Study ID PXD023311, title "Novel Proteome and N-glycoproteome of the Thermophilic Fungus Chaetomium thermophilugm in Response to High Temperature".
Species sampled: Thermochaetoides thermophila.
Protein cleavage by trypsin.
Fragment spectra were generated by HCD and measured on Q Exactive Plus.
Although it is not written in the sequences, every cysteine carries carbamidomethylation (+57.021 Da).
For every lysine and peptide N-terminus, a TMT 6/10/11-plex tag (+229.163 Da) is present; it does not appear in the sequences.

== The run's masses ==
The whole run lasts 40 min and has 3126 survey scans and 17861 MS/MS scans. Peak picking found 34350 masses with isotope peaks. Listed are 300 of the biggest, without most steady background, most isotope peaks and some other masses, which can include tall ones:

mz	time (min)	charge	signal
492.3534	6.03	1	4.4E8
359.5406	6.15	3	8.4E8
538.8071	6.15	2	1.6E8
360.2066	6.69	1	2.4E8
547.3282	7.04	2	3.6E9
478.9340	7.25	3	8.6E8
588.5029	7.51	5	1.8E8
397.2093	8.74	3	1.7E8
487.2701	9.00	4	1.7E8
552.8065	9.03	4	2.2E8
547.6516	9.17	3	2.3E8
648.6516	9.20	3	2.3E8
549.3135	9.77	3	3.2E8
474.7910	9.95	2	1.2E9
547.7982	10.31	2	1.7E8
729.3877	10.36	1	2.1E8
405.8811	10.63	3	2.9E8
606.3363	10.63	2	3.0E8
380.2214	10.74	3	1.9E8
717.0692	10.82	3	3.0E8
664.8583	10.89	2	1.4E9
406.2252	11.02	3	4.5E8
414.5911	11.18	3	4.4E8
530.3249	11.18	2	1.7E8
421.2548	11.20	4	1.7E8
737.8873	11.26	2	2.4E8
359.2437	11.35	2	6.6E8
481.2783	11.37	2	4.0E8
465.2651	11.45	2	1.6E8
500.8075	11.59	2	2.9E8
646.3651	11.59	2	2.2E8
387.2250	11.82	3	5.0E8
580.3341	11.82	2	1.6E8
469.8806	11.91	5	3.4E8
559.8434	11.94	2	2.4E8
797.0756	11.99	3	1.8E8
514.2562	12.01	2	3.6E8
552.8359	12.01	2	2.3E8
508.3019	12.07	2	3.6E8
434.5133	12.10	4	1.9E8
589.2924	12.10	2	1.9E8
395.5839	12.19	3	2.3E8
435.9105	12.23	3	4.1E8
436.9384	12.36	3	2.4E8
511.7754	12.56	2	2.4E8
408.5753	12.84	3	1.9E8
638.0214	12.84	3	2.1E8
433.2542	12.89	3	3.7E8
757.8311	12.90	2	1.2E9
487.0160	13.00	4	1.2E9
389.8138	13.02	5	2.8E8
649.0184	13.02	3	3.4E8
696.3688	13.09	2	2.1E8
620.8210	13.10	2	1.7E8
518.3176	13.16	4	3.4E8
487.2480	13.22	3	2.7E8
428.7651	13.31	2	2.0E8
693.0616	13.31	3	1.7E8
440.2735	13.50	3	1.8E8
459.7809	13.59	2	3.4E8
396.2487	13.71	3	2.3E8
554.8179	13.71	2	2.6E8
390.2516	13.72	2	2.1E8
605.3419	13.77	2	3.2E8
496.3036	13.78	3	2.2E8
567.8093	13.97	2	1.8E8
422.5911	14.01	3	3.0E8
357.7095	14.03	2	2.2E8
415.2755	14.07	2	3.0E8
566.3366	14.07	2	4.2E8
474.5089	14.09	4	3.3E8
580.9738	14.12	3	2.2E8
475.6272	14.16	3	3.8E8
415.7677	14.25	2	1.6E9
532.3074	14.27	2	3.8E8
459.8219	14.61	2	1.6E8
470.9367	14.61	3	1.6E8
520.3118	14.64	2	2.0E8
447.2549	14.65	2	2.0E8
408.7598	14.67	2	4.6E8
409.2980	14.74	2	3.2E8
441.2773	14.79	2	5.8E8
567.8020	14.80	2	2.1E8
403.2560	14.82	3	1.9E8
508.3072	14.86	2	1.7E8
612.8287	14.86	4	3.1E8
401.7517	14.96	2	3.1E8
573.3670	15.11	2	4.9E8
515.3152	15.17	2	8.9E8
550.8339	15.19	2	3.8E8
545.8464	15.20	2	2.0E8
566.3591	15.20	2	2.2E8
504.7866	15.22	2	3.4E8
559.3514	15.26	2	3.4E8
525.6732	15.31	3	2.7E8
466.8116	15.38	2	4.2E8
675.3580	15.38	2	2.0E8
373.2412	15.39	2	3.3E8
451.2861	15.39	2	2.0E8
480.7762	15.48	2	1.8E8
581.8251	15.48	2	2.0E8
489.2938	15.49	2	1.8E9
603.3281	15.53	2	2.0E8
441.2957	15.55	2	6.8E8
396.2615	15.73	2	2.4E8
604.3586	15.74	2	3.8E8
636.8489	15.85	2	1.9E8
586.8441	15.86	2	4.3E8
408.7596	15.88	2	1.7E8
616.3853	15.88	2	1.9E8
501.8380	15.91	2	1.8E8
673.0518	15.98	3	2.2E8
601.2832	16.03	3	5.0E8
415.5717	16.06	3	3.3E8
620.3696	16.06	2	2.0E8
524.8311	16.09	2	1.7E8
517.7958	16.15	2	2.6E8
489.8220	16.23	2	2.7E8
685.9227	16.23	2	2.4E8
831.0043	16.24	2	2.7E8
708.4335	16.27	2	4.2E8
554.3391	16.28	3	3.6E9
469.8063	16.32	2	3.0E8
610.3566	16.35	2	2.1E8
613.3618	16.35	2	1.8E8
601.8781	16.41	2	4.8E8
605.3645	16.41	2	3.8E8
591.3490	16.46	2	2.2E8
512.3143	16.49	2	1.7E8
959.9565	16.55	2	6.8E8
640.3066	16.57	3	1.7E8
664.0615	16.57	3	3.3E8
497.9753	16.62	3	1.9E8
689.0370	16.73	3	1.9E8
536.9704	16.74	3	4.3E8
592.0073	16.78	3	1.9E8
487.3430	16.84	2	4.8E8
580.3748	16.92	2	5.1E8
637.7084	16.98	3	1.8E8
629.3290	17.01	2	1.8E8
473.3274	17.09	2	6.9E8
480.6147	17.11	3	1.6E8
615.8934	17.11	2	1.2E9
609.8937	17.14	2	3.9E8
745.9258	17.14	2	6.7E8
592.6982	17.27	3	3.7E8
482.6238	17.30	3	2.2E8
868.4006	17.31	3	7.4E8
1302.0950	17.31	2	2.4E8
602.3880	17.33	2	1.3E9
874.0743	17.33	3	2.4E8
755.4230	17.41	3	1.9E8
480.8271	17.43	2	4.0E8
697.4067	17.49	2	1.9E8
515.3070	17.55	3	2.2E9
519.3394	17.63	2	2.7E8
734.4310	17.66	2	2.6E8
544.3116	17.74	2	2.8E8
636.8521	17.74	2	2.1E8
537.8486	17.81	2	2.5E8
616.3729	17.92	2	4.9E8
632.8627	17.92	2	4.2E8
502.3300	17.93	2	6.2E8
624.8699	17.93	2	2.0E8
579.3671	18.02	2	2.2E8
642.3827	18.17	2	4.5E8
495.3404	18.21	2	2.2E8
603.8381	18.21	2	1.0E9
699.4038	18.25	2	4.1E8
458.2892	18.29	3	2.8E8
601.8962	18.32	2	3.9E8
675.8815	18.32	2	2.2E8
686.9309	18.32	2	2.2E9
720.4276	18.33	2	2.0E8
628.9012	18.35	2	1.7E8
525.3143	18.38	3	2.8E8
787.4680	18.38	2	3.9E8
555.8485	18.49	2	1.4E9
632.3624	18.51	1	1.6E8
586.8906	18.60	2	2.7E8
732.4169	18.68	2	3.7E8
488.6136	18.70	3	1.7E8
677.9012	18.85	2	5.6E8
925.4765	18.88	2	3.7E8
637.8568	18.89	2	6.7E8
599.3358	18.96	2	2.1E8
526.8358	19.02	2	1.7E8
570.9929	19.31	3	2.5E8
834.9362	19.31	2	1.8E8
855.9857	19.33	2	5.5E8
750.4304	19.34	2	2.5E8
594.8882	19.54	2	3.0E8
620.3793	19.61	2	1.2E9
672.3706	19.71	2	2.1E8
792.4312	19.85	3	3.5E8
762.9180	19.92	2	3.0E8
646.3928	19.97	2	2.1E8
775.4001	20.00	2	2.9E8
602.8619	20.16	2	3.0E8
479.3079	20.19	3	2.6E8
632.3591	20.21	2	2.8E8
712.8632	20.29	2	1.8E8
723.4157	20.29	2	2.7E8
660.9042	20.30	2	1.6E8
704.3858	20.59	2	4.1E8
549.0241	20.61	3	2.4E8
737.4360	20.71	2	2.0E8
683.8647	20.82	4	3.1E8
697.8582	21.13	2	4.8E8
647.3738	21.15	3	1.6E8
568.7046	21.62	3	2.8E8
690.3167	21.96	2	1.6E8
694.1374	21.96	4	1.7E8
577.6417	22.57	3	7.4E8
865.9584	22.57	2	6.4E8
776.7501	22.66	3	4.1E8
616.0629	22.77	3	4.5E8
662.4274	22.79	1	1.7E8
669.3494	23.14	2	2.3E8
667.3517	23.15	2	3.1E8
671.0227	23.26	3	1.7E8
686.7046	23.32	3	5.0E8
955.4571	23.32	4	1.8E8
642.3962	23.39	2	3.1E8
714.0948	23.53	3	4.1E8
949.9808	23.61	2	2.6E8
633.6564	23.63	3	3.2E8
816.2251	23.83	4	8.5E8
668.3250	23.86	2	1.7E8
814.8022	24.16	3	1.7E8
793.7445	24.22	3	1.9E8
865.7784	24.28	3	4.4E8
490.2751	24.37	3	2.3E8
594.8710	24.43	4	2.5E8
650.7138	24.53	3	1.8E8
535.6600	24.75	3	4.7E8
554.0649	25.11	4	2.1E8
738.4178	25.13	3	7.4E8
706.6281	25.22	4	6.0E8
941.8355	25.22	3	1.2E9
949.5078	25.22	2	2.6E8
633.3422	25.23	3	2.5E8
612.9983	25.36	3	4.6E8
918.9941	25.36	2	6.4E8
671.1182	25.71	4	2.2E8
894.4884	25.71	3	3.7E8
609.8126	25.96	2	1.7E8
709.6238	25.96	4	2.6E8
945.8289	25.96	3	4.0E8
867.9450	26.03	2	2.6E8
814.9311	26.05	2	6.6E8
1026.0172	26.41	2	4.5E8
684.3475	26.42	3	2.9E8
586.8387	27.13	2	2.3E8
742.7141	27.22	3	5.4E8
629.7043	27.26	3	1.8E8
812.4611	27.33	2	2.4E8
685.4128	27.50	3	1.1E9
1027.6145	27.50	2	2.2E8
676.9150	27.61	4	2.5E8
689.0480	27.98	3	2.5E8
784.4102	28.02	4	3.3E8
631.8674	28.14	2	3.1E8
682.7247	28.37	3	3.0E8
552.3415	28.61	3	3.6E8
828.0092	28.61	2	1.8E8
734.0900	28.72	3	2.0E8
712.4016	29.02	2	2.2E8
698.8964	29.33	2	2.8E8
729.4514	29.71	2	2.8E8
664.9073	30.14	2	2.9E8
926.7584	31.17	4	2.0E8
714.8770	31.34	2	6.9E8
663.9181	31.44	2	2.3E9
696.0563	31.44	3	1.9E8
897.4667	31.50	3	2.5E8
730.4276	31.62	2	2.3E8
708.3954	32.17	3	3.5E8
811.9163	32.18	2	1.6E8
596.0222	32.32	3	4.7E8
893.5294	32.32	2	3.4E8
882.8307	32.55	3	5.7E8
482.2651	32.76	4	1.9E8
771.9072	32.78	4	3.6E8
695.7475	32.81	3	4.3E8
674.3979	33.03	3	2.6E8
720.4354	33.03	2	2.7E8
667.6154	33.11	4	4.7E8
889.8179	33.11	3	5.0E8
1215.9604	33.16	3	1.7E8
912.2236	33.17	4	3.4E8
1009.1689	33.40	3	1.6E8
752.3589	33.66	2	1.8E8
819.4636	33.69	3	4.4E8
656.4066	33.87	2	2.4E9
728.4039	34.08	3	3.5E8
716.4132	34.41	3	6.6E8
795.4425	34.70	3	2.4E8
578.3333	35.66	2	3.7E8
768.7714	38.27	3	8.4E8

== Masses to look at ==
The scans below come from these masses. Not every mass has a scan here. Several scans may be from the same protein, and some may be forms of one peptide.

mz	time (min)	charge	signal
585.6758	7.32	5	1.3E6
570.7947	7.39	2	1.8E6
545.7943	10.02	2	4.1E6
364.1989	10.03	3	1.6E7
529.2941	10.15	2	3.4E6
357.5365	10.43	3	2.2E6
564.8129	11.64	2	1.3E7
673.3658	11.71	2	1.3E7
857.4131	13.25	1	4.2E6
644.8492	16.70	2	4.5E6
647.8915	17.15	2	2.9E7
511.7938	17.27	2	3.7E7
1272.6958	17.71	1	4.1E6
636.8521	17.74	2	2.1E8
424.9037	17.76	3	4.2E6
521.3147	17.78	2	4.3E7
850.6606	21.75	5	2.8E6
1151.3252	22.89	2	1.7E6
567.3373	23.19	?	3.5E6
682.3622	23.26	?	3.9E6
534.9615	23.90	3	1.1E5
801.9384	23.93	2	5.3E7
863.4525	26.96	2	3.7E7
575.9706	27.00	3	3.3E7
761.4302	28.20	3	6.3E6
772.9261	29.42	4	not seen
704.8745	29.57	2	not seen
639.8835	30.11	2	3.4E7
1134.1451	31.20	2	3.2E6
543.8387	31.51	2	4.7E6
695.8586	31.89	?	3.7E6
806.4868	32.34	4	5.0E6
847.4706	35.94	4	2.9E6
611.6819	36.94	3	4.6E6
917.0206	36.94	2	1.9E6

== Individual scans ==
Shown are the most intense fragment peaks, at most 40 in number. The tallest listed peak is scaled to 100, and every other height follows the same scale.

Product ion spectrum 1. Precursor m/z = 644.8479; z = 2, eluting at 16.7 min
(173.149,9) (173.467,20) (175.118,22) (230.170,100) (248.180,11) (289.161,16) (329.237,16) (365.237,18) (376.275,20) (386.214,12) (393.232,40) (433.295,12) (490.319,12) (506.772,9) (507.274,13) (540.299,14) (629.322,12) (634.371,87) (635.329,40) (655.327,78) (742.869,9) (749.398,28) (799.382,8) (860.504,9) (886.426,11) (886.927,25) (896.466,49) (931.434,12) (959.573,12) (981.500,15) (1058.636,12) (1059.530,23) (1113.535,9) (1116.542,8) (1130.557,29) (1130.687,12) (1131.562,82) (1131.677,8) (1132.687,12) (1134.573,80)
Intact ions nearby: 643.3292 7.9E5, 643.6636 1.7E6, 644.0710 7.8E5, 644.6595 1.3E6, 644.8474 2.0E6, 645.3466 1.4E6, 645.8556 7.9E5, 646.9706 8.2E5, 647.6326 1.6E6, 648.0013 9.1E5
What each peak is:
230.170: cleaved tag
365.237: a1
376.275: y1
393.232: b1
433.295: y2
490.319: y3
540.299: b2
634.371: y5
655.327: b3
749.398: y6
799.382: b5
896.466: y7
Sequences that fit: {"YFDGSGGK": "almost certain"}

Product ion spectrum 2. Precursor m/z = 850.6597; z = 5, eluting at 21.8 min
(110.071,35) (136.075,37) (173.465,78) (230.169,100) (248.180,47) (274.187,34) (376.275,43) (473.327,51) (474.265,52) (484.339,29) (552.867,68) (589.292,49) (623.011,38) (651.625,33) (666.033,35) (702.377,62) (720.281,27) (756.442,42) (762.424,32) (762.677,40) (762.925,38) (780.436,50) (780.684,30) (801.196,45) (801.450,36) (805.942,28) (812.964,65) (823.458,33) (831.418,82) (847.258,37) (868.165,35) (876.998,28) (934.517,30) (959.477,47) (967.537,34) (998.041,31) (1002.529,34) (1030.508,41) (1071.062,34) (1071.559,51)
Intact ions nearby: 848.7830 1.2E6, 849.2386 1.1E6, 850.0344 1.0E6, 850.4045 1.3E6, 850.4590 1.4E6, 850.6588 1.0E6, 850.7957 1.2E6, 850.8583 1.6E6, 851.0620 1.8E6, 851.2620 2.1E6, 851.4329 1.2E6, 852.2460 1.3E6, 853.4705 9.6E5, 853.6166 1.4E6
What each peak is:
110.071: immonium H
136.075: immonium Y
230.169: cleaved tag
274.187: y2
474.265: y4
484.339: b5++
552.867: b6++
589.292: y5
623.011: b12+++
702.377: y6
812.964: b10++
831.418: y7
868.165: b16+++
876.998: b11++
959.477: y8
998.041: b13++
1002.529: y16++
1030.508: y9
1071.062: y17++
1071.559: y17++ isotope
Sequences that fit: {"KLGPLHYNQDQNQLHKPFAEATAQEIDAEVR via the M+1 peak": "almost certain"}

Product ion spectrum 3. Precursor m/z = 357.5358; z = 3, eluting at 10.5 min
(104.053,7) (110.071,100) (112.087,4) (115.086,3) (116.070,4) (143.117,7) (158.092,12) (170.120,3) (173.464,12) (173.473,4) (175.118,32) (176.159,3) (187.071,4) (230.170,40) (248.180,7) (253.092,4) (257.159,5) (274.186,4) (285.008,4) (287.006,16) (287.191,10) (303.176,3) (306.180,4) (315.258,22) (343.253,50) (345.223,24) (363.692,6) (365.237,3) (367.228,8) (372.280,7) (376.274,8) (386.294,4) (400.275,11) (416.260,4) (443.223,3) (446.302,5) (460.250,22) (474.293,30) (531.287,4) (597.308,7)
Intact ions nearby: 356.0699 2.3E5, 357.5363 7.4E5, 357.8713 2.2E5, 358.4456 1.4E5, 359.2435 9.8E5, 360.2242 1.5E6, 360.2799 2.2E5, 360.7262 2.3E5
What each peak is:
104.053: immonium M
110.071: immonium H
112.087: immonium R-NH3
158.092: y1-NH3
175.118: y1
187.071: internal DA
230.170: cleaved tag
253.092: internal HD
257.159: y2-NH3
274.186: y2
306.180: b3++
315.258: a1
343.253: b1
345.223: y3
363.692: b4++
443.223: y4-NH3
446.302: a2
460.250: y4
474.293: b2
597.308: y5
Sequences that fit: {"IMHDAVR": "almost certain"}

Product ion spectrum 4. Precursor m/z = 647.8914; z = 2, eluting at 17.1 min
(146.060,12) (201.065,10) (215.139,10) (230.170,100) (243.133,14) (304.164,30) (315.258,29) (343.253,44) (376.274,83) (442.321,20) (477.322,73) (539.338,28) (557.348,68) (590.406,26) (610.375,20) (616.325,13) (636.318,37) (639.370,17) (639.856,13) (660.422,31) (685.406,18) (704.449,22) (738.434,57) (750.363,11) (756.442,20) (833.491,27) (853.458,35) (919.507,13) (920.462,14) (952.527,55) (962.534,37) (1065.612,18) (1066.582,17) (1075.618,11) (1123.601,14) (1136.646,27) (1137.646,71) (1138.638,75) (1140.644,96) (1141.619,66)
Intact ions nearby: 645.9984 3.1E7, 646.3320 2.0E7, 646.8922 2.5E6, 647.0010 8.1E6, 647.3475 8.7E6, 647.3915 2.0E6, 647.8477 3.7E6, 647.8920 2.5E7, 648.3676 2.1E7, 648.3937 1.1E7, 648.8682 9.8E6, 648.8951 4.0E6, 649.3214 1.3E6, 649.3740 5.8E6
What each peak is:
230.170: cleaved tag
315.258: a1
343.253: b1
376.274: y1
442.321: b2
539.338: y2
557.348: b3
610.375: y3
685.406: b4
738.434: y4
756.442: b5
853.458: y5
919.507: b6
952.527: y6
Sequences that fit: {"IVDQAYK": "almost certain"}
Looks chimeric with: GSFDNGLK (2+), giving b4 636.318, y4 660.422, b5 750.363, b7 920.462

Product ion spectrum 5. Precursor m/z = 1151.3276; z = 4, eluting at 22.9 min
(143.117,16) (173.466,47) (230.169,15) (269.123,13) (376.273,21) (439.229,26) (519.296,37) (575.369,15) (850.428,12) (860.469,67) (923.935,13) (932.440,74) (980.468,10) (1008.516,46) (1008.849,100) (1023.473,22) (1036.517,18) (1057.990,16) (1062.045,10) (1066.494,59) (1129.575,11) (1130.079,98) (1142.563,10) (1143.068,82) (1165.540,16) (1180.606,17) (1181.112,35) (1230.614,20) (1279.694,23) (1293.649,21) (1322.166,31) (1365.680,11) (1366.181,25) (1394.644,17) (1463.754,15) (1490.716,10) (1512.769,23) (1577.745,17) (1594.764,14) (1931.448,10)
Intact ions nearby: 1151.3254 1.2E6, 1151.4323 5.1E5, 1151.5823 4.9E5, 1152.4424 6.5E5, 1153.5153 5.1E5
What each peak is:
230.169: cleaved tag
376.273: y1
519.296: b3
860.469: b6
1008.516: y24+++
1008.849: y24+++ isotope
1180.606: y17++
1181.112: y17++ isotope
1230.614: y9
1293.649: y19++
1322.166: y20++
1365.680: y21++
1366.181: y21++ isotope
1490.716: b12
1577.745: b13
Sequences that fit: {"STTPPFPTESTDSPPVSGPEPAAFEEQKPQEEGNEAK via the M+2 peak": "highly likely"}

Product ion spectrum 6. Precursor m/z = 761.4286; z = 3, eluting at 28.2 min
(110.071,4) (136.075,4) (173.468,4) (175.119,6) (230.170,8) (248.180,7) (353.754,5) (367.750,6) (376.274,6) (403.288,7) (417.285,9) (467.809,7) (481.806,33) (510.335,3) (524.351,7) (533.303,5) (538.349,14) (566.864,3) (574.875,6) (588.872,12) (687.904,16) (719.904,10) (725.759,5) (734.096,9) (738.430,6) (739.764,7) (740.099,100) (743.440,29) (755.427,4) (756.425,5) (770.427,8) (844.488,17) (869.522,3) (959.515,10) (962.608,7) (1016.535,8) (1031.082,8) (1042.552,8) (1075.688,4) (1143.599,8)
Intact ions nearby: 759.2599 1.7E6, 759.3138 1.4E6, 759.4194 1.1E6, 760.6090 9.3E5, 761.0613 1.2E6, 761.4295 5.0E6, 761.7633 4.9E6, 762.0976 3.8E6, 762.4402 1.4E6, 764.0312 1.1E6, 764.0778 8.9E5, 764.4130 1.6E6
What each peak is:
175.119: y1
230.170: cleaved tag
367.750: b2++
417.285: b3++
481.806: b4++
533.303: y5
538.349: b5++
588.872: b6++
719.904: b8++
740.099: p-CH4SO+++
743.440: y7
755.427: p-H2O+++
770.427: b9++
844.488: y8
959.515: y9
962.608: b4
1042.552: y10-CH4SO
1075.688: b5
1143.599: y11-CH4SO
Sequences that fit: {"KFVEITM(+15.99)DTPLSALSR": "almost certain"}

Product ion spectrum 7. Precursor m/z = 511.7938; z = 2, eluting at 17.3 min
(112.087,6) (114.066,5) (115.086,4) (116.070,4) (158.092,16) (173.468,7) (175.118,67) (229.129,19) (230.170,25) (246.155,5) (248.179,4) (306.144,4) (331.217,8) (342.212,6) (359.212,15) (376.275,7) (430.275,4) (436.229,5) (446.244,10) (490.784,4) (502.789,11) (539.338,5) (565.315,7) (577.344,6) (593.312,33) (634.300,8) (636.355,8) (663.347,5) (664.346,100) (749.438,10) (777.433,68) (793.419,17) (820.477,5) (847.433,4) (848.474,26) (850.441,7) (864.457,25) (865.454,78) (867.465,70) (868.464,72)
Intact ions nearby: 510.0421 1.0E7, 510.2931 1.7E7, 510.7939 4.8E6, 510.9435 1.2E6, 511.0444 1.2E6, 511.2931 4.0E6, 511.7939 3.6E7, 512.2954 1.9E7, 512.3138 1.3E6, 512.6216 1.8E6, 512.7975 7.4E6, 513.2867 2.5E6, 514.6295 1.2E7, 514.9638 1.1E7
What each peak is:
112.087: immonium R-NH3
158.092: y1-NH3
175.118: y1
229.129: y2-NH3
230.170: cleaved tag
246.155: y2
306.144: internal SFA
331.217: a1
342.212: y3-NH3
359.212: b1
430.275: y4
446.244: b2
502.789: p-H2O++
565.315: a3
577.344: y5
593.312: b3
636.355: a4
664.346: b4
749.438: a5
777.433: b5
820.477: a6
848.474: b6
Sequences that fit: {"ESFALAR": "highly likely"}

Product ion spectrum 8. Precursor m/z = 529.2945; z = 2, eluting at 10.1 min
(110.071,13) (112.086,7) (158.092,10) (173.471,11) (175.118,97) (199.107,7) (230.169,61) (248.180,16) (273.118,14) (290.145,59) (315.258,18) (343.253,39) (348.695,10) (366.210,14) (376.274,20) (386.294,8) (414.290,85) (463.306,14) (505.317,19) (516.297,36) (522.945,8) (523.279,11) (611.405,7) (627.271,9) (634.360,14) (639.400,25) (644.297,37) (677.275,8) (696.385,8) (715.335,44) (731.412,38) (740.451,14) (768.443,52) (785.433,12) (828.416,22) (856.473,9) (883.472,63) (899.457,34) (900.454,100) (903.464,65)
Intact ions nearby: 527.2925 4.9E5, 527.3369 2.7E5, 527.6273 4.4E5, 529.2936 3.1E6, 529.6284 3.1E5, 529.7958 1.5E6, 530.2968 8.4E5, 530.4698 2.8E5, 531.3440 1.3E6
What each peak is:
112.086: immonium R-NH3
158.092: y1-NH3
175.118: y1
230.169: cleaved tag
273.118: y2-NH3
290.145: y2
315.258: a1
343.253: b1
386.294: a2
414.290: b2
611.405: a4
627.271: y5-NH3
639.400: b4
644.297: y5
715.335: y6
740.451: a5
768.443: b5
883.472: b6
Sequences that fit: {"LAPQEDR": "highly likely"}

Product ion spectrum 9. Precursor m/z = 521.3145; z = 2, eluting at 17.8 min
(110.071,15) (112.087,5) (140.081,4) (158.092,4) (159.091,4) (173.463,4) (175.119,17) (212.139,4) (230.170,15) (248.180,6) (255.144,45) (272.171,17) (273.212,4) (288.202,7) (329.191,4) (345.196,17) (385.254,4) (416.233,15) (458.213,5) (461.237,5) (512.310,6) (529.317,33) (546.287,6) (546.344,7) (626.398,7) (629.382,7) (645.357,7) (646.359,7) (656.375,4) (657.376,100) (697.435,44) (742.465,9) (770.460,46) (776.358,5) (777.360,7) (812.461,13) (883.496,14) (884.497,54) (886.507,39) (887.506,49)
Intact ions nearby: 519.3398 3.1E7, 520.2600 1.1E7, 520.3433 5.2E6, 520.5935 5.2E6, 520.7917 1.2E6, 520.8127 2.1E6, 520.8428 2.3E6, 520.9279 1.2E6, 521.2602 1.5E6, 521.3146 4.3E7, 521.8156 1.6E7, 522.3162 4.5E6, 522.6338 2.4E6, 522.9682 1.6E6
What each peak is:
112.087: immonium R-NH3
158.092: y1-NH3
175.119: y1
230.170: cleaved tag
255.144: y2-NH3
272.171: y2
345.196: b1
385.254: y3
416.233: b2
512.310: p-H2O++
529.317: b3
626.398: y5
629.382: a4
657.376: b4
697.435: y6
742.465: a5
770.460: b5
Sequences that fit: {"DALQIPR": "almost certain"}

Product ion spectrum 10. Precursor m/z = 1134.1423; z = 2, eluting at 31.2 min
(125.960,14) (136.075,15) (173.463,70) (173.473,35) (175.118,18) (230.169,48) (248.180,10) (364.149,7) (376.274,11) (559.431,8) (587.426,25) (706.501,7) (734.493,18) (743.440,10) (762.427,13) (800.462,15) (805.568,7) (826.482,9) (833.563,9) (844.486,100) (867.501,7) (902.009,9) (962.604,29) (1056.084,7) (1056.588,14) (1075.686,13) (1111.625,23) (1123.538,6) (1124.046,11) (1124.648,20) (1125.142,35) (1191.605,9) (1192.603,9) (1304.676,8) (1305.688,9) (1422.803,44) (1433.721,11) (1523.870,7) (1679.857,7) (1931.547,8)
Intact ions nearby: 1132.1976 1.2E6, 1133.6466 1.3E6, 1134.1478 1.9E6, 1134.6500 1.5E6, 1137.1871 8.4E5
What each peak is:
175.118: y1
230.169: cleaved tag
559.431: a1
587.426: b1
706.501: a2
734.493: b2
743.440: y7
762.427: b9++
805.568: a3
826.482: y8-H2O
833.563: b3
844.486: y8
867.501: b11++
902.009: b12-H2O++
962.604: b4
1075.686: b5
1124.648: p-H2O++
1125.142: p-H2O++ isotope
1191.605: y11
1192.603: y11 isotope
1304.676: y12
1305.688: y12 isotope
1422.803: b8
1433.721: y13
1679.857: y15
Sequences that fit: {"KFVEITMDTPLSALSR via the M+1 peak": "almost certain"}

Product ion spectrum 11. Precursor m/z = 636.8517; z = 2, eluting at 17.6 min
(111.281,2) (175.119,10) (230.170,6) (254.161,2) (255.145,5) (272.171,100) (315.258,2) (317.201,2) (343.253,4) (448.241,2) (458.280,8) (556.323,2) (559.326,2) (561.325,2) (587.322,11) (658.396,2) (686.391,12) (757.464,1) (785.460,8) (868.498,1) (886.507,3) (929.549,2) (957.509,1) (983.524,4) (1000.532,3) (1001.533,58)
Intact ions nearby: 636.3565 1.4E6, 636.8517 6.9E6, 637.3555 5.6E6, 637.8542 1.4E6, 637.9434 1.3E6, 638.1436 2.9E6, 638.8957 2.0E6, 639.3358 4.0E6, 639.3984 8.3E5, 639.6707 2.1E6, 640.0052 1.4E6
What each peak is:
175.119: y1
230.170: cleaved tag
254.161: y2-H2O
255.145: y2-NH3
272.171: y2
315.258: a1
343.253: b1
458.280: b2
559.326: a3
587.322: b3
658.396: a4
686.391: b4
757.464: a5
785.460: b5
868.498: b6-H2O
886.507: b6
983.524: b7-H2O
1001.533: b7
Sequences that fit: {"IDEVVTDPR": "almost certain"}

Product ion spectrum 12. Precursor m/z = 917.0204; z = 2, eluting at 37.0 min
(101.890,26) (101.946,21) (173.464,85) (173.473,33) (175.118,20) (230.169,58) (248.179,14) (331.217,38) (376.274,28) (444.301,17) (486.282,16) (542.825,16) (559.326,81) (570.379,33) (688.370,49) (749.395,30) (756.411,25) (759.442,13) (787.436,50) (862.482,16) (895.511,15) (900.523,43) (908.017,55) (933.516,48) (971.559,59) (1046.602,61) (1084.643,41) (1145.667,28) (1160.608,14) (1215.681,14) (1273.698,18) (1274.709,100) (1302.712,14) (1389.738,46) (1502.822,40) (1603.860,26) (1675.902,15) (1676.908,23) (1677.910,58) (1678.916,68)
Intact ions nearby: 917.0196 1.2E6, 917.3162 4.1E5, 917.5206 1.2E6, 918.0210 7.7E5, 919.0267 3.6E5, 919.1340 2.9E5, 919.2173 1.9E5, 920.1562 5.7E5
What each peak is:
175.118: y1
230.169: cleaved tag
331.217: b1
444.301: b2
559.326: b3
688.370: b4
749.395: y7
759.442: a5
787.436: b5
862.482: y8
900.523: b6
908.017: p-H2O++
933.516: y9
971.559: b7
1046.602: y10
1084.643: b8
1145.667: y11
1215.681: b9
1274.709: y12
1302.712: b10
1389.738: y13
1502.822: y14
Sequences that fit: {"TLDEVLAIMSLGVSR": "almost certain"}

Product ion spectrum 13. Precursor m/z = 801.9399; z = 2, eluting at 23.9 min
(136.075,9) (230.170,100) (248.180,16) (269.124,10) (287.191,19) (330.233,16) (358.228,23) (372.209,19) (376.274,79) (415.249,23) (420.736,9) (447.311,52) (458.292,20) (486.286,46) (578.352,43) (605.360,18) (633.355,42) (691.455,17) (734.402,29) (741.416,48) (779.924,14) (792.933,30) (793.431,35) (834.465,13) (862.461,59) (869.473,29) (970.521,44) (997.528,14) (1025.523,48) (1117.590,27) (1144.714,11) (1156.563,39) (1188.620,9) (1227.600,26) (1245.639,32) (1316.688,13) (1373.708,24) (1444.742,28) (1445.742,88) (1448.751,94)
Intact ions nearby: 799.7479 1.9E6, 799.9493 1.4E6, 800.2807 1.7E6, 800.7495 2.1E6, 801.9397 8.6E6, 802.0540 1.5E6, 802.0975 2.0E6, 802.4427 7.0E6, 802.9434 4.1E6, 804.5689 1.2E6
What each peak is:
136.075: immonium Y
230.170: cleaved tag
287.191: b1
330.233: a2
358.228: b2
376.274: y1
415.249: b3
447.311: y2
458.292: a4
486.286: b4
578.352: y3
605.360: a5
633.355: b5
734.402: b6
741.416: y4
792.933: p-H2O++
793.431: p-NH3++
834.465: a7
862.461: b7
869.473: y5
970.521: y6
997.528: a8
1025.523: b8
1117.590: y7
1156.563: b9
1188.620: y8
1227.600: b10
1245.639: y9
1316.688: y10
Sequences that fit: {"GAGAFTQYMAK": "almost certain"}

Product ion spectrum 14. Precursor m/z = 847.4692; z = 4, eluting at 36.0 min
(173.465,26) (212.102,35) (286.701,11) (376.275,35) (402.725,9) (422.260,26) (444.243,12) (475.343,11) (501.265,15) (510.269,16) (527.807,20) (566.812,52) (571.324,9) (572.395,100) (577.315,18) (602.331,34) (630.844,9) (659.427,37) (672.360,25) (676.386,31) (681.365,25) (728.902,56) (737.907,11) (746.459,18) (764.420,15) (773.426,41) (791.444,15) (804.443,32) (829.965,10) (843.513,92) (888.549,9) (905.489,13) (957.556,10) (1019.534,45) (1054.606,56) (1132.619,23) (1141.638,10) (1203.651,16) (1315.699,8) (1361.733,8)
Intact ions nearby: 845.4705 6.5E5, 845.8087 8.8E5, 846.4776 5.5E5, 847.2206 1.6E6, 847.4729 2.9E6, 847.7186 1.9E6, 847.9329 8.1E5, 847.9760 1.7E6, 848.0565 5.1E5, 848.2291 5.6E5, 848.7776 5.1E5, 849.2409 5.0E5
What each peak is:
212.102: internal PN
286.701: y3++
376.275: y1
422.260: y6++
475.343: y2
527.807: y8++
571.324: y9++
572.395: y3
577.315: b3
659.427: y4
676.386: b4
746.459: y5
804.443: b5
843.513: y6
905.489: b6
957.556: y7
1019.534: b7
1054.606: y8
1132.619: b8
1141.638: y9
1203.651: b9
1315.699: y11
1361.733: b11
Sequences that fit: {"AEFVQTNIAGTLALLEVASSSPNPSSPVK via the M+1 peak": "almost certain"}

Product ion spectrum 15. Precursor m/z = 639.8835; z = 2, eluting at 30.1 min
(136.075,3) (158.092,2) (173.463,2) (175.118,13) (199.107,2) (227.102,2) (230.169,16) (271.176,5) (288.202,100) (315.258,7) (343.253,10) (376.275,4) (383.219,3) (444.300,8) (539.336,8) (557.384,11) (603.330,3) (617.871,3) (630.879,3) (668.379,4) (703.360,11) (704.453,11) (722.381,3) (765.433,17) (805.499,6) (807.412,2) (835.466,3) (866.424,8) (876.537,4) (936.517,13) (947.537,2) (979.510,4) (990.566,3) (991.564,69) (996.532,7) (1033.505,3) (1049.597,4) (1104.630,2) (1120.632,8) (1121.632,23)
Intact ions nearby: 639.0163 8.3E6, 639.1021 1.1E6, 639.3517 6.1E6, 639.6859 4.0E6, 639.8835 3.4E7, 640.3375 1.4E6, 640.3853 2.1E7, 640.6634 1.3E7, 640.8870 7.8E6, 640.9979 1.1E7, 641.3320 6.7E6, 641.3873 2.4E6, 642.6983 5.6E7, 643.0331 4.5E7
What each peak is:
158.092: y1-NH3
175.118: y1
230.169: cleaved tag
271.176: y2-NH3
288.202: y2
315.258: a1
343.253: b1
444.300: b2
557.384: b3
630.879: p-H2O++
704.453: b4
722.381: y6
805.499: b5
835.466: y7
876.537: b6
936.517: y8
991.564: b7
Sequences that fit: {"ITLFTADIR": "almost certain"}

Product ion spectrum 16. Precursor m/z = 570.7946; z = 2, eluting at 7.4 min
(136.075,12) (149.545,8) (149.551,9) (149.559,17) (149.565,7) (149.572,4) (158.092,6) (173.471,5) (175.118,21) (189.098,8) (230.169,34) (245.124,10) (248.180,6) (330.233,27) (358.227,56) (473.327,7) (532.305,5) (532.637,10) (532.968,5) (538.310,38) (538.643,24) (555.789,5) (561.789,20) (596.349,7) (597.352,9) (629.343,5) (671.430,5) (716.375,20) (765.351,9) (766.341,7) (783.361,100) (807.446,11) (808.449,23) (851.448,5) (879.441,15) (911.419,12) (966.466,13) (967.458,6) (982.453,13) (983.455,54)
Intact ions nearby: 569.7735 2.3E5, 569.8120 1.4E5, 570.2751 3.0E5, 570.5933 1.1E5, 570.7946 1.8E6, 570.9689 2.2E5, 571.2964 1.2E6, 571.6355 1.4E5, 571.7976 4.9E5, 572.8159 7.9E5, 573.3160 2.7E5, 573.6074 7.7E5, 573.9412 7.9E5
What each peak is:
136.075: immonium Y
158.092: y1-NH3
175.118: y1
230.169: cleaved tag
245.124: y2-NH3
330.233: a1
358.227: b1
561.789: p-H2O++
629.343: b4
716.375: b5
765.351: y7-H2O
766.341: y7-NH3
783.361: y7
851.448: a6
879.441: b6
966.466: b7
Sequences that fit: {"QPSSSYSR": "almost certain"}

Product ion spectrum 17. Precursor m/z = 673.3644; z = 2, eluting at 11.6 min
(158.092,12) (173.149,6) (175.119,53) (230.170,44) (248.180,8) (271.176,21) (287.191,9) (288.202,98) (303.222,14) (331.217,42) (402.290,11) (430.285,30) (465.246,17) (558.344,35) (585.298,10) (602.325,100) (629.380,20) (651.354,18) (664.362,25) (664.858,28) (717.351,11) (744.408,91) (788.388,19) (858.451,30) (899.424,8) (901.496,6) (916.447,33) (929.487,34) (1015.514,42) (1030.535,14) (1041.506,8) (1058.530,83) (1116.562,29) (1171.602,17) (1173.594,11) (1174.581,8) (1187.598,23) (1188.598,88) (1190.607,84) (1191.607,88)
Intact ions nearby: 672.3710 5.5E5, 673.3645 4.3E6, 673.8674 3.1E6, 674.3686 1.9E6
What each peak is:
158.092: y1-NH3
175.119: y1
230.170: cleaved tag
271.176: y2-NH3
288.202: y2
303.222: a1
331.217: b1
402.290: a2
430.285: b2
558.344: b3
585.298: y5-NH3
602.325: y5
629.380: b4
664.362: p-H2O++
664.858: p-NH3++
717.351: y6
744.408: b5
788.388: y7
858.451: b6
899.424: y8-NH3
901.496: a7
916.447: y8
929.487: b7
1015.514: y9
1030.535: a8
1041.506: b8-NH3
1058.530: b8
1171.602: b9
Sequences that fit: {"TVQADNAELR": "almost certain"}

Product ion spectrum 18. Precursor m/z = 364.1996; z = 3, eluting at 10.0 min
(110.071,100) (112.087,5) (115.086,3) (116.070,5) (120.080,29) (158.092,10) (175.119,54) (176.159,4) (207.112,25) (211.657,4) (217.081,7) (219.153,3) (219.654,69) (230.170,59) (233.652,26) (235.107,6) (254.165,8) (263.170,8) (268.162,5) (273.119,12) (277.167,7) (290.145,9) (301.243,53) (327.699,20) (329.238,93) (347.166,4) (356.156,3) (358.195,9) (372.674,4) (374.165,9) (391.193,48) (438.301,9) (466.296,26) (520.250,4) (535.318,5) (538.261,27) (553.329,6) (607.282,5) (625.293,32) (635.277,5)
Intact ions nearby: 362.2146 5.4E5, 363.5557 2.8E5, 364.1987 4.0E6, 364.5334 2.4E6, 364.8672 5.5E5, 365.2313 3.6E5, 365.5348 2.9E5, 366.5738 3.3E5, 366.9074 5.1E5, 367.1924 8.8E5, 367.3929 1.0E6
What each peak is:
110.071: immonium H
112.087: immonium R-NH3
120.080: immonium F
158.092: y1-NH3
175.119: y1
207.112: internal SF-CO
217.081: internal TD
230.170: cleaved tag
233.652: b2++
235.107: internal SF
268.162: b3-H2O++
273.119: y2-NH3
277.167: b3++
290.145: y2
301.243: a1
329.238: b1
358.195: p-H2O+++
372.674: y6-H2O++
374.165: y3-NH3
391.193: y3
438.301: a2
466.296: b2
520.250: y4-H2O
535.318: b3-H2O
538.261: y4
553.329: b3
607.282: y5-H2O
625.293: y5
Sequences that fit: {"VHSFTDR": "almost certain"}

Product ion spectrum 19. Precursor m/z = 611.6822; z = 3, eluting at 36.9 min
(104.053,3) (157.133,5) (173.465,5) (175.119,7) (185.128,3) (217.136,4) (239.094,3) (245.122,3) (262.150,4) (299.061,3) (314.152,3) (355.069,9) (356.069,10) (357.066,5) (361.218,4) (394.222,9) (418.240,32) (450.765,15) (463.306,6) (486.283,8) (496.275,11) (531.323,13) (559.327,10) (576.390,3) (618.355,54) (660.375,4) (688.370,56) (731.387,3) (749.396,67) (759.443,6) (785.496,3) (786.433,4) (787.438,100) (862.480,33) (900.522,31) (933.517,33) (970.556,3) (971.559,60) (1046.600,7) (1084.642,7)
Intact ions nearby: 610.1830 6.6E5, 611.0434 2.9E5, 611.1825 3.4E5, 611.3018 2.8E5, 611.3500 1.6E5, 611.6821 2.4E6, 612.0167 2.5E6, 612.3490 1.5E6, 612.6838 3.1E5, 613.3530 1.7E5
The same neutral mass as scan 12, in a different charge state and at about the same time. Shared peaks include that scan's b6, b7, b8, y1, y7, y8, y9 and y10.
What each peak is:
104.053: immonium M
157.133: internal LA-CO
175.119: y1
185.128: internal LA
245.122: y2-NH3
262.150: y2
361.218: y3
418.240: y4
531.323: y5
559.327: b3
618.355: y6
660.375: a4
688.370: b4
731.387: y7-H2O
749.396: y7
759.443: a5
787.438: b5
862.480: y8
900.522: b6
933.517: y9
971.559: b7
1046.600: y10
1084.642: b8
Sequences that fit: {"TLDEVLAIMSLGVSR": "almost certain"}

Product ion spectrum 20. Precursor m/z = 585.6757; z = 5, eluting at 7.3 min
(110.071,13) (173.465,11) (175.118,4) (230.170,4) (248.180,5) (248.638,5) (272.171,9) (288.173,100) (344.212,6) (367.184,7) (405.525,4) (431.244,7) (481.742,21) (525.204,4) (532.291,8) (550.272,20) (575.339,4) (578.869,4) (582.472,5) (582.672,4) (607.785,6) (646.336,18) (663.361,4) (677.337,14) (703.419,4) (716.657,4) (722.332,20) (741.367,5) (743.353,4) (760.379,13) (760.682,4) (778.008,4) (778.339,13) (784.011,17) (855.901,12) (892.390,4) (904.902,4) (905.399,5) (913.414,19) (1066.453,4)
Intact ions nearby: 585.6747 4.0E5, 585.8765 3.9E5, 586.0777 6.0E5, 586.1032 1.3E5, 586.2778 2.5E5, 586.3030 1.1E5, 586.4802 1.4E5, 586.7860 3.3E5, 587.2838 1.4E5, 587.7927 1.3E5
What each peak is:
110.071: immonium H
175.118: y1
230.170: cleaved tag
272.171: y2
288.173: y4++
344.212: b1
367.184: y9+++
405.525: y10+++
431.244: b2
481.742: y8++
532.291: b3
550.272: y9++
575.339: y4
607.785: y10++
646.336: b4
677.337: b10++
741.367: b11++
743.353: b5-NH3
760.379: b5
784.011: b19+++
855.901: b13++
892.390: y15++
904.902: b14-NH3++
905.399: b14-NH3++ isotope
913.414: b14++
Sequences that fit: {"NSTNNPQRPDQNDDHGSQDFRPR": "almost certain"}

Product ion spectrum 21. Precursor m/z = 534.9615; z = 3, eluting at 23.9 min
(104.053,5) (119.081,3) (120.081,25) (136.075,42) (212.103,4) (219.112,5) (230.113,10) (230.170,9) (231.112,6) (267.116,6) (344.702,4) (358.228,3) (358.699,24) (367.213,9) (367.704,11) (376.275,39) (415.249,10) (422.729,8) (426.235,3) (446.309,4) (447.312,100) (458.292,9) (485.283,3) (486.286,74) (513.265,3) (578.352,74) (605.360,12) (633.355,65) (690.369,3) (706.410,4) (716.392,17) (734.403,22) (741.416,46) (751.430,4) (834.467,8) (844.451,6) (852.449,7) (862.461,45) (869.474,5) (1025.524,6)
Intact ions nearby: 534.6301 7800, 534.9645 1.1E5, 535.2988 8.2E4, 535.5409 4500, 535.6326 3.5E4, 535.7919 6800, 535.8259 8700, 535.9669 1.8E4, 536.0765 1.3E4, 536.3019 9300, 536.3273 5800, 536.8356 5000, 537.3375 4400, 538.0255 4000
Same neutral mass as scan 13, at another charge and at about the same time. The peaks in common include scan 13's b6, b7, b8, y1, y2, y3, y4 and y5.
What each peak is:
104.053: immonium M
120.081: immonium F
136.075: immonium Y
212.103: internal TQ-H2O
219.112: internal AF
230.113: internal TQ
230.170: cleaved tag
358.228: b2
376.275: y1
415.249: b3
447.312: y2
458.292: a4
486.286: b4
578.352: y3
605.360: a5
633.355: b5
706.410: a6
716.392: b6-H2O
734.403: b6
741.416: y4
834.467: a7
844.451: b7-H2O
852.449: y5-NH3
862.461: b7
869.474: y5
1025.524: b8
Sequences that fit: {"GAGAFTQYMAK": "almost certain"}

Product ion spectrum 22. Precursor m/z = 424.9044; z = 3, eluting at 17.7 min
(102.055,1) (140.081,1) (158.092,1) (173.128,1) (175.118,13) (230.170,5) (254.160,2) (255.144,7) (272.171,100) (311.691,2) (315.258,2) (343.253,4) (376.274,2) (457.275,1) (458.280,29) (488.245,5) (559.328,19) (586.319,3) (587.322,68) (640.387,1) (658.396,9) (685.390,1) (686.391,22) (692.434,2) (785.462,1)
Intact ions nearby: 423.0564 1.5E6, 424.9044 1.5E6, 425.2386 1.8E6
Same neutral mass as scan 11, in a different charge state and at about the same time. The peaks in common include scan 11's b1, b2, b3, b4, b5, y1 and y2.
What each peak is:
102.055: immonium E
158.092: y1-NH3
175.118: y1
230.170: cleaved tag
254.160: y2-H2O
255.144: y2-NH3
272.171: y2
315.258: a1
343.253: b1
458.280: b2
488.245: y4
559.328: a3
587.322: b3
658.396: a4
686.391: b4
785.462: b5
Sequences that fit: {"IDEVVTDPR": "almost certain"}

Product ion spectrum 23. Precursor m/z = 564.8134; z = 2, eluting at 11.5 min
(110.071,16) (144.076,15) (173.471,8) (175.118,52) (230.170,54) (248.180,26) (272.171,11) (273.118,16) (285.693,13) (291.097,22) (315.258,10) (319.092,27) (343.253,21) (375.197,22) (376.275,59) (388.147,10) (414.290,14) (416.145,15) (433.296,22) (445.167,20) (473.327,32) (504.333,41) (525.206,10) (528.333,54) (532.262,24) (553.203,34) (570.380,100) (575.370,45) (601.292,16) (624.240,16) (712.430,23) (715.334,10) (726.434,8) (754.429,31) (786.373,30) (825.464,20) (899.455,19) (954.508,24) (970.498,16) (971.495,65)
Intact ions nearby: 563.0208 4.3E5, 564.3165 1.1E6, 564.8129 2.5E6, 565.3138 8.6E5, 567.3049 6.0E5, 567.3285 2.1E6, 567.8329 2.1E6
What each peak is:
175.118: y1
230.170: cleaved tag
315.258: a1
343.253: b1
375.197: y3
414.290: b2
528.333: b3
601.292: y5
715.334: y6
726.434: a5
754.429: b5
786.373: y7
825.464: b6
954.508: b7
Sequences that fit: {"LANPEAER": "almost certain"}

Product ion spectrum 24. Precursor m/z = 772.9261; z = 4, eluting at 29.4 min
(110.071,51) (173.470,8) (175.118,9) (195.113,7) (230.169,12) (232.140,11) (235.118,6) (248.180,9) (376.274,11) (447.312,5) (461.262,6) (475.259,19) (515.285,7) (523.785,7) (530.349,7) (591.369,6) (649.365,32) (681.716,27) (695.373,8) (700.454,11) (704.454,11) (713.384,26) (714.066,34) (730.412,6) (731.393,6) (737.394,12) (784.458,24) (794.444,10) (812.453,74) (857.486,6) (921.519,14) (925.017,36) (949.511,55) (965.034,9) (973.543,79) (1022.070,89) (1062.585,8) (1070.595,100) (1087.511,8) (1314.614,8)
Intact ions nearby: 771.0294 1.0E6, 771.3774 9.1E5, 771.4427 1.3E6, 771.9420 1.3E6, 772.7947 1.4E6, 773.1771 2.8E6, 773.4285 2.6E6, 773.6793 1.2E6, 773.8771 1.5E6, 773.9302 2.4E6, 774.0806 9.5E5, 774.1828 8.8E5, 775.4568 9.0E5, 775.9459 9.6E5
What each peak is:
110.071: immonium H
175.118: y1
195.113: internal PP
230.169: cleaved tag
235.118: internal HP
475.259: b7++
515.285: b3
523.785: b8++
649.365: y17+++
681.716: y18+++
695.373: b5-H2O
713.384: b5
714.066: y19+++
784.458: a6
794.444: b6-H2O
812.453: b6
857.486: y7
921.519: a7
925.017: y16++
949.511: b7
965.034: y17-NH3++
973.543: y17++
1022.070: y18++
1070.595: y19++
Sequences that fit: {"PMGPTVHPPPPVTRPEQALQELLAQR": "highly likely"}

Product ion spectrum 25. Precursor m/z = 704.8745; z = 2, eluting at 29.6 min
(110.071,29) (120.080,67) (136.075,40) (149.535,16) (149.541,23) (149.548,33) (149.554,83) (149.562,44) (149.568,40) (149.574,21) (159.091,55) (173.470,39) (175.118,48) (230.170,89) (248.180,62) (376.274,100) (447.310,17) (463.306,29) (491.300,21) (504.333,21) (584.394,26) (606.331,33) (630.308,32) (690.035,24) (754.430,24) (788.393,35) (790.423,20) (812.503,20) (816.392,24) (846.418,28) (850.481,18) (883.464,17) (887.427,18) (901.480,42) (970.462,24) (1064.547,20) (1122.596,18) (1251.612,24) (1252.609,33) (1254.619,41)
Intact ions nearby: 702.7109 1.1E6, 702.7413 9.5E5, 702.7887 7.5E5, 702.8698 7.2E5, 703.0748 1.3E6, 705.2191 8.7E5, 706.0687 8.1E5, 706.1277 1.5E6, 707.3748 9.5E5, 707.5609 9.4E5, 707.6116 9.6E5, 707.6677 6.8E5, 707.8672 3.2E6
What each peak is:
120.080: immonium F
159.091: immonium W
175.118: y1
230.170: cleaved tag
788.393: b5
883.464: b6-H2O
901.480: b6
1064.547: y8
Sequences that fit: {"DEVTNLWFR": "almost certain"}

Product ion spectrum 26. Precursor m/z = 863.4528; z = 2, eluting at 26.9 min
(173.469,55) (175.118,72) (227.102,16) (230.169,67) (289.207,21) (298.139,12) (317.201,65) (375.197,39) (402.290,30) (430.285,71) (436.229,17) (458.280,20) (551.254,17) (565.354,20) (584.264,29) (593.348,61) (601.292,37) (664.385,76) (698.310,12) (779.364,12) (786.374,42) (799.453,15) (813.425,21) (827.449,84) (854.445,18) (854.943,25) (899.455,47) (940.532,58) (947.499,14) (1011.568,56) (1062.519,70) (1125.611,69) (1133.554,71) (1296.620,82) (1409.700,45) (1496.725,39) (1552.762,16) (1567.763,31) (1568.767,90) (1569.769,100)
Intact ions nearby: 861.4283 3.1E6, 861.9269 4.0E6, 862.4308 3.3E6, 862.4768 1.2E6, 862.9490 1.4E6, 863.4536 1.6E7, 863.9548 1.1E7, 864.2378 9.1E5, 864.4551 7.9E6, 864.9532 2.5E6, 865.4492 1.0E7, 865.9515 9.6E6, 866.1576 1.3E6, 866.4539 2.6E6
Compared with scan 23, this peptide measures about 597.28 Da heavier. Recurring here: that scan's y1, y3, y5 and y7. Moved by the same mass: that scan's b1 to 940.532 (b6 here), b2 to 1011.568 (b7 here), b3 to 1125.611 (b8 here).
What each peak is:
175.118: y1
227.102: internal PE
230.169: cleaved tag
289.207: a1
298.139: internal PEA
317.201: b1
375.197: y3
402.290: a2
430.285: b2
565.354: a3
584.264: y5-NH3
593.348: b3
601.292: y5
664.385: b4
698.310: y6-NH3
786.374: y7
799.453: a5
827.449: b5
854.445: p-H2O++
854.943: p-NH3++
899.455: y8
940.532: b6
1011.568: b7
1062.519: y9
1125.611: b8
1133.554: y10
1296.620: y11
1409.700: y12
Sequences that fit: {"SLYAYLANPEAER": "almost certain"}

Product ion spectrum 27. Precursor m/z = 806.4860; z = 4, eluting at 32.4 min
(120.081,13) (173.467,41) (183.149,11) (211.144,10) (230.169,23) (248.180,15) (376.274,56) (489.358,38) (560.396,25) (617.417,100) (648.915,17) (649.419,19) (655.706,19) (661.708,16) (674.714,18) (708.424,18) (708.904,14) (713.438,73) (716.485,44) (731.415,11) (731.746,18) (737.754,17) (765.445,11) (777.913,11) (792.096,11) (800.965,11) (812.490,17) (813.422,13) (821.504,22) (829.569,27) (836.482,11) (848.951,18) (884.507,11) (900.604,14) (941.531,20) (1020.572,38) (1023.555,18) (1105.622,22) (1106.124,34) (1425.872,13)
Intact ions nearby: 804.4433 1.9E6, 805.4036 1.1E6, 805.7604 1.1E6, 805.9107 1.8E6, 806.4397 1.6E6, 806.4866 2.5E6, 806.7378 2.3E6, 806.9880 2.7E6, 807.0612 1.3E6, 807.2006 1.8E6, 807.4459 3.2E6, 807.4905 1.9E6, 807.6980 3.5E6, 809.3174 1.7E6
What each peak is:
230.169: cleaved tag
376.274: y1
489.358: y2
560.396: y3
617.417: y4
648.915: b8++
649.419: b8++ isotope
713.438: b9++
716.485: y5
812.490: b11++
829.569: y6
884.507: b13++
900.604: y7
941.531: b14++
1020.572: b16++
1105.622: b18++
1106.124: b18++ isotope
1425.872: b9
Sequences that fit: {"IKPGDTLIEPTSGNTGIGLALVGAIK": "almost certain"}

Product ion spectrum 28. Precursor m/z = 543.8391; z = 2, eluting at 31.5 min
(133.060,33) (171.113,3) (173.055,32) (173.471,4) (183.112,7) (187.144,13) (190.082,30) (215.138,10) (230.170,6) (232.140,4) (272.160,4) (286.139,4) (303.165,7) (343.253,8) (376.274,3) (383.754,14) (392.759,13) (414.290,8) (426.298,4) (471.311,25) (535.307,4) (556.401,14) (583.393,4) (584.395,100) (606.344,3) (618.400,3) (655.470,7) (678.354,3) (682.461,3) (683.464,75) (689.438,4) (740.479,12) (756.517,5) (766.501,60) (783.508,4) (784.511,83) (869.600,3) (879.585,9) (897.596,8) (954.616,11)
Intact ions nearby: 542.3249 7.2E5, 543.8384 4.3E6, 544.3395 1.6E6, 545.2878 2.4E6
What each peak is:
133.060: y1
171.113: internal GL
173.055: y2-NH3
187.144: internal TL-CO
190.082: y2
215.138: internal TL
230.170: cleaved tag
272.160: internal TLG
286.139: y3-NH3
303.165: y3
343.253: b1
414.290: b2
471.311: b3
556.401: a4
584.395: b4
655.470: a5
683.464: b5
756.517: a6
766.501: b6-H2O
784.511: b6
869.600: a7
879.585: b7-H2O
897.596: b7
954.616: b8
Sequences that fit: {"LAGLVTLGN": "almost certain"}

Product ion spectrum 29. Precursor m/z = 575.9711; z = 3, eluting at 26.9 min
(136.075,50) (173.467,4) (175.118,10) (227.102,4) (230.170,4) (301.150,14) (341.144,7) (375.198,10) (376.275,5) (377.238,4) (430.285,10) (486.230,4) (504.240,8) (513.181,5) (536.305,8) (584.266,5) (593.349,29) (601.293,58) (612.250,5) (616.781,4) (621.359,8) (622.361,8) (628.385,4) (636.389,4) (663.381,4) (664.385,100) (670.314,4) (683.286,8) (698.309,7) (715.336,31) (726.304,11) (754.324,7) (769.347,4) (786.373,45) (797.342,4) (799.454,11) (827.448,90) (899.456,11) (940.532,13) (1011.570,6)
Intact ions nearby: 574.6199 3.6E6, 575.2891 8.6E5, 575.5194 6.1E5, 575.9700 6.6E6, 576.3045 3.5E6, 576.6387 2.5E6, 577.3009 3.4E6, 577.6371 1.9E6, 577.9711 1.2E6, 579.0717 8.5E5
The same neutral mass as scan 26, at another charge and at about the same time. Shared peaks include that scan's b5, b6, b7, y1, y3, y5, y7 and y8.
What each peak is:
136.075: immonium Y
175.118: y1
227.102: internal PE
230.170: cleaved tag
301.150: y5++
341.144: internal NPE
375.198: y3
430.285: b2
486.230: y4-H2O
504.240: y4
584.266: y5-NH3
593.349: b3
601.293: y5
636.389: a4
664.385: b4
698.309: y6-NH3
715.336: y6
769.347: y7-NH3
786.373: y7
799.454: a5
827.448: b5
899.456: y8
940.532: b6
1011.570: b7
Sequences that fit: {"SLYAYLANPEAER": "almost certain"}

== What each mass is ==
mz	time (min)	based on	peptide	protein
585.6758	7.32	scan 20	NSTNNPQRPDQNDDHGSQDFRPR	Mitochondrial respiratory chain complexes assembly protein rca1-like protein (G0S820)
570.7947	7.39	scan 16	QPSSSYSR	Neutral ceramidase (G0SA72)
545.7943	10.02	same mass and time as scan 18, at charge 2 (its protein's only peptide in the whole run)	VHSFTDR	Uncharacterized protein (G0RZQ7) (rests on one peptide)
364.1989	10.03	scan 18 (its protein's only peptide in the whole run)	VHSFTDR	Uncharacterized protein (G0RZQ7) (rests on one peptide)
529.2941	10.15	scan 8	LAPQEDR	Uncharacterized protein (G0S5R9)
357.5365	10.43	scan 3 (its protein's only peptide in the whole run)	IMHDAVR	Putative translation release factor (G0S272) (rests on one peptide)
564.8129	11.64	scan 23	LANPEAER	Neutral ceramidase (G0SA72)
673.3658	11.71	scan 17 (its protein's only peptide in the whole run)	TVQADNAELR	Uncharacterized protein (G0SDE4) (rests on one peptide)
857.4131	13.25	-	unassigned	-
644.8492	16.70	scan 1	YFDGSGGK	Mitochondrial respiratory chain complexes assembly protein rca1-like protein (G0S820)
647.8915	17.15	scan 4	IVDQAYK	Mitochondrial respiratory chain complexes assembly protein rca1-like protein (G0S820)
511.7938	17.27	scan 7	ESFALAR	Cystathionine beta-synthase (G0S402)
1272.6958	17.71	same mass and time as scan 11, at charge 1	IDEVVTDPR	Cystathionine beta-synthase (G0S402)
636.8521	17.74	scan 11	IDEVVTDPR	Cystathionine beta-synthase (G0S402)
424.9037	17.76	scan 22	IDEVVTDPR	Cystathionine beta-synthase (G0S402)
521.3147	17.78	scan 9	DALQIPR	Mitochondrial respiratory chain complexes assembly protein rca1-like protein (G0S820)
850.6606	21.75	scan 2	KLGPLHYNQDQNQLHKPFAEATAQEIDAEVR via the M+1 peak	Mitochondrial respiratory chain complexes assembly protein rca1-like protein (G0S820)
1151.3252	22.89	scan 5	STTPPFPTESTDSPPVSGPEPAAFEEQKPQEEGNEAK via the M+2 peak	Mitochondrial respiratory chain complexes assembly protein rca1-like protein (G0S820)
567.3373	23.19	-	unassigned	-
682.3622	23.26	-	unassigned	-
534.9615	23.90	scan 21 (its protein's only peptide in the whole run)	GAGAFTQYMAK	Peptidyl-tRNA hydrolase-like protein (G0S241) (rests on one peptide)
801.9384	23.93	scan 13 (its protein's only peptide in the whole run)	GAGAFTQYMAK	Peptidyl-tRNA hydrolase-like protein (G0S241) (rests on one peptide)
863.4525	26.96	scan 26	SLYAYLANPEAER	Neutral ceramidase (G0SA72)
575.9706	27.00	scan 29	SLYAYLANPEAER	Neutral ceramidase (G0SA72)
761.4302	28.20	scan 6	KFVEITM(+15.99)DTPLSALSR	Cystathionine beta-synthase (G0S402)
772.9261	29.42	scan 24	PMGPTVHPPPPVTRPEQALQELLAQR	Uncharacterized protein (G0S5R9)
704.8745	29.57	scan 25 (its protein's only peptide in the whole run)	DEVTNLWFR	MTR3 (rests on one peptide)
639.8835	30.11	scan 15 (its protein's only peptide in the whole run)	ITLFTADIR	Endo-1,3(4)-beta-glucanase-like protein (G0S9V7) (rests on one peptide)
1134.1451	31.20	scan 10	KFVEITMDTPLSALSR via the M+1 peak	Cystathionine beta-synthase (G0S402)
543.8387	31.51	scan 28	LAGLVTLGN	Cystathionine beta-synthase (G0S402)
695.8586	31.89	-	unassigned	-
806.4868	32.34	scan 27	IKPGDTLIEPTSGNTGIGLALVGAIK	Cystathionine beta-synthase (G0S402)
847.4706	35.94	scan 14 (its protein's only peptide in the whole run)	AEFVQTNIAGTLALLEVASSSPNPSSPVK via the M+1 peak	NAD-dependent epimerase/dehydratase domain-containing protein (G0RZQ3) (rests on one peptide)
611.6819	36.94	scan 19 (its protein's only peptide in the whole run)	TLDEVLAIMSLGVSR	deoxyribose-phosphate aldolase (G0S2T5) (rests on one peptide)
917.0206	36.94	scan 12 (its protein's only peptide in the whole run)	TLDEVLAIMSLGVSR	deoxyribose-phosphate aldolase (G0S2T5) (rests on one peptide)

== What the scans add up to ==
- Scans 1, 2, 4, 5, 9 and 20: 6 peptides of Mitochondrial respiratory chain complexes assembly protein rca1-like protein (CTHT_0029080, G0S820, Chaetomium thermophilum). These scans cover residues 47-69, 135-141, 821-851, 853-859 and 908-952 of its 953 residues.
- Scans 6, 7, 10, 11, 22, 27 and 28: 5 peptides of Cystathionine beta-synthase (CTHT_0022050, G0S402, Chaetomium thermophilum). These scans cover residues 81-106, 276-282, 415-423, 449-457 and 476-491 of its 532 residues.
- Scans 8 and 24: 2 peptides of Uncharacterized protein (CTHT_0033390, G0S5R9, Chaetomium thermophilum). These scans cover residues 424-430 and 542-567 of its 885 residues.
- Scans 16, 23, 26 and 29: 3 peptides of Neutral ceramidase (CTHT_0041230, G0SA72, Chaetomium thermophilum). These scans cover residues 220-232 and 637-644 of its 751 residues.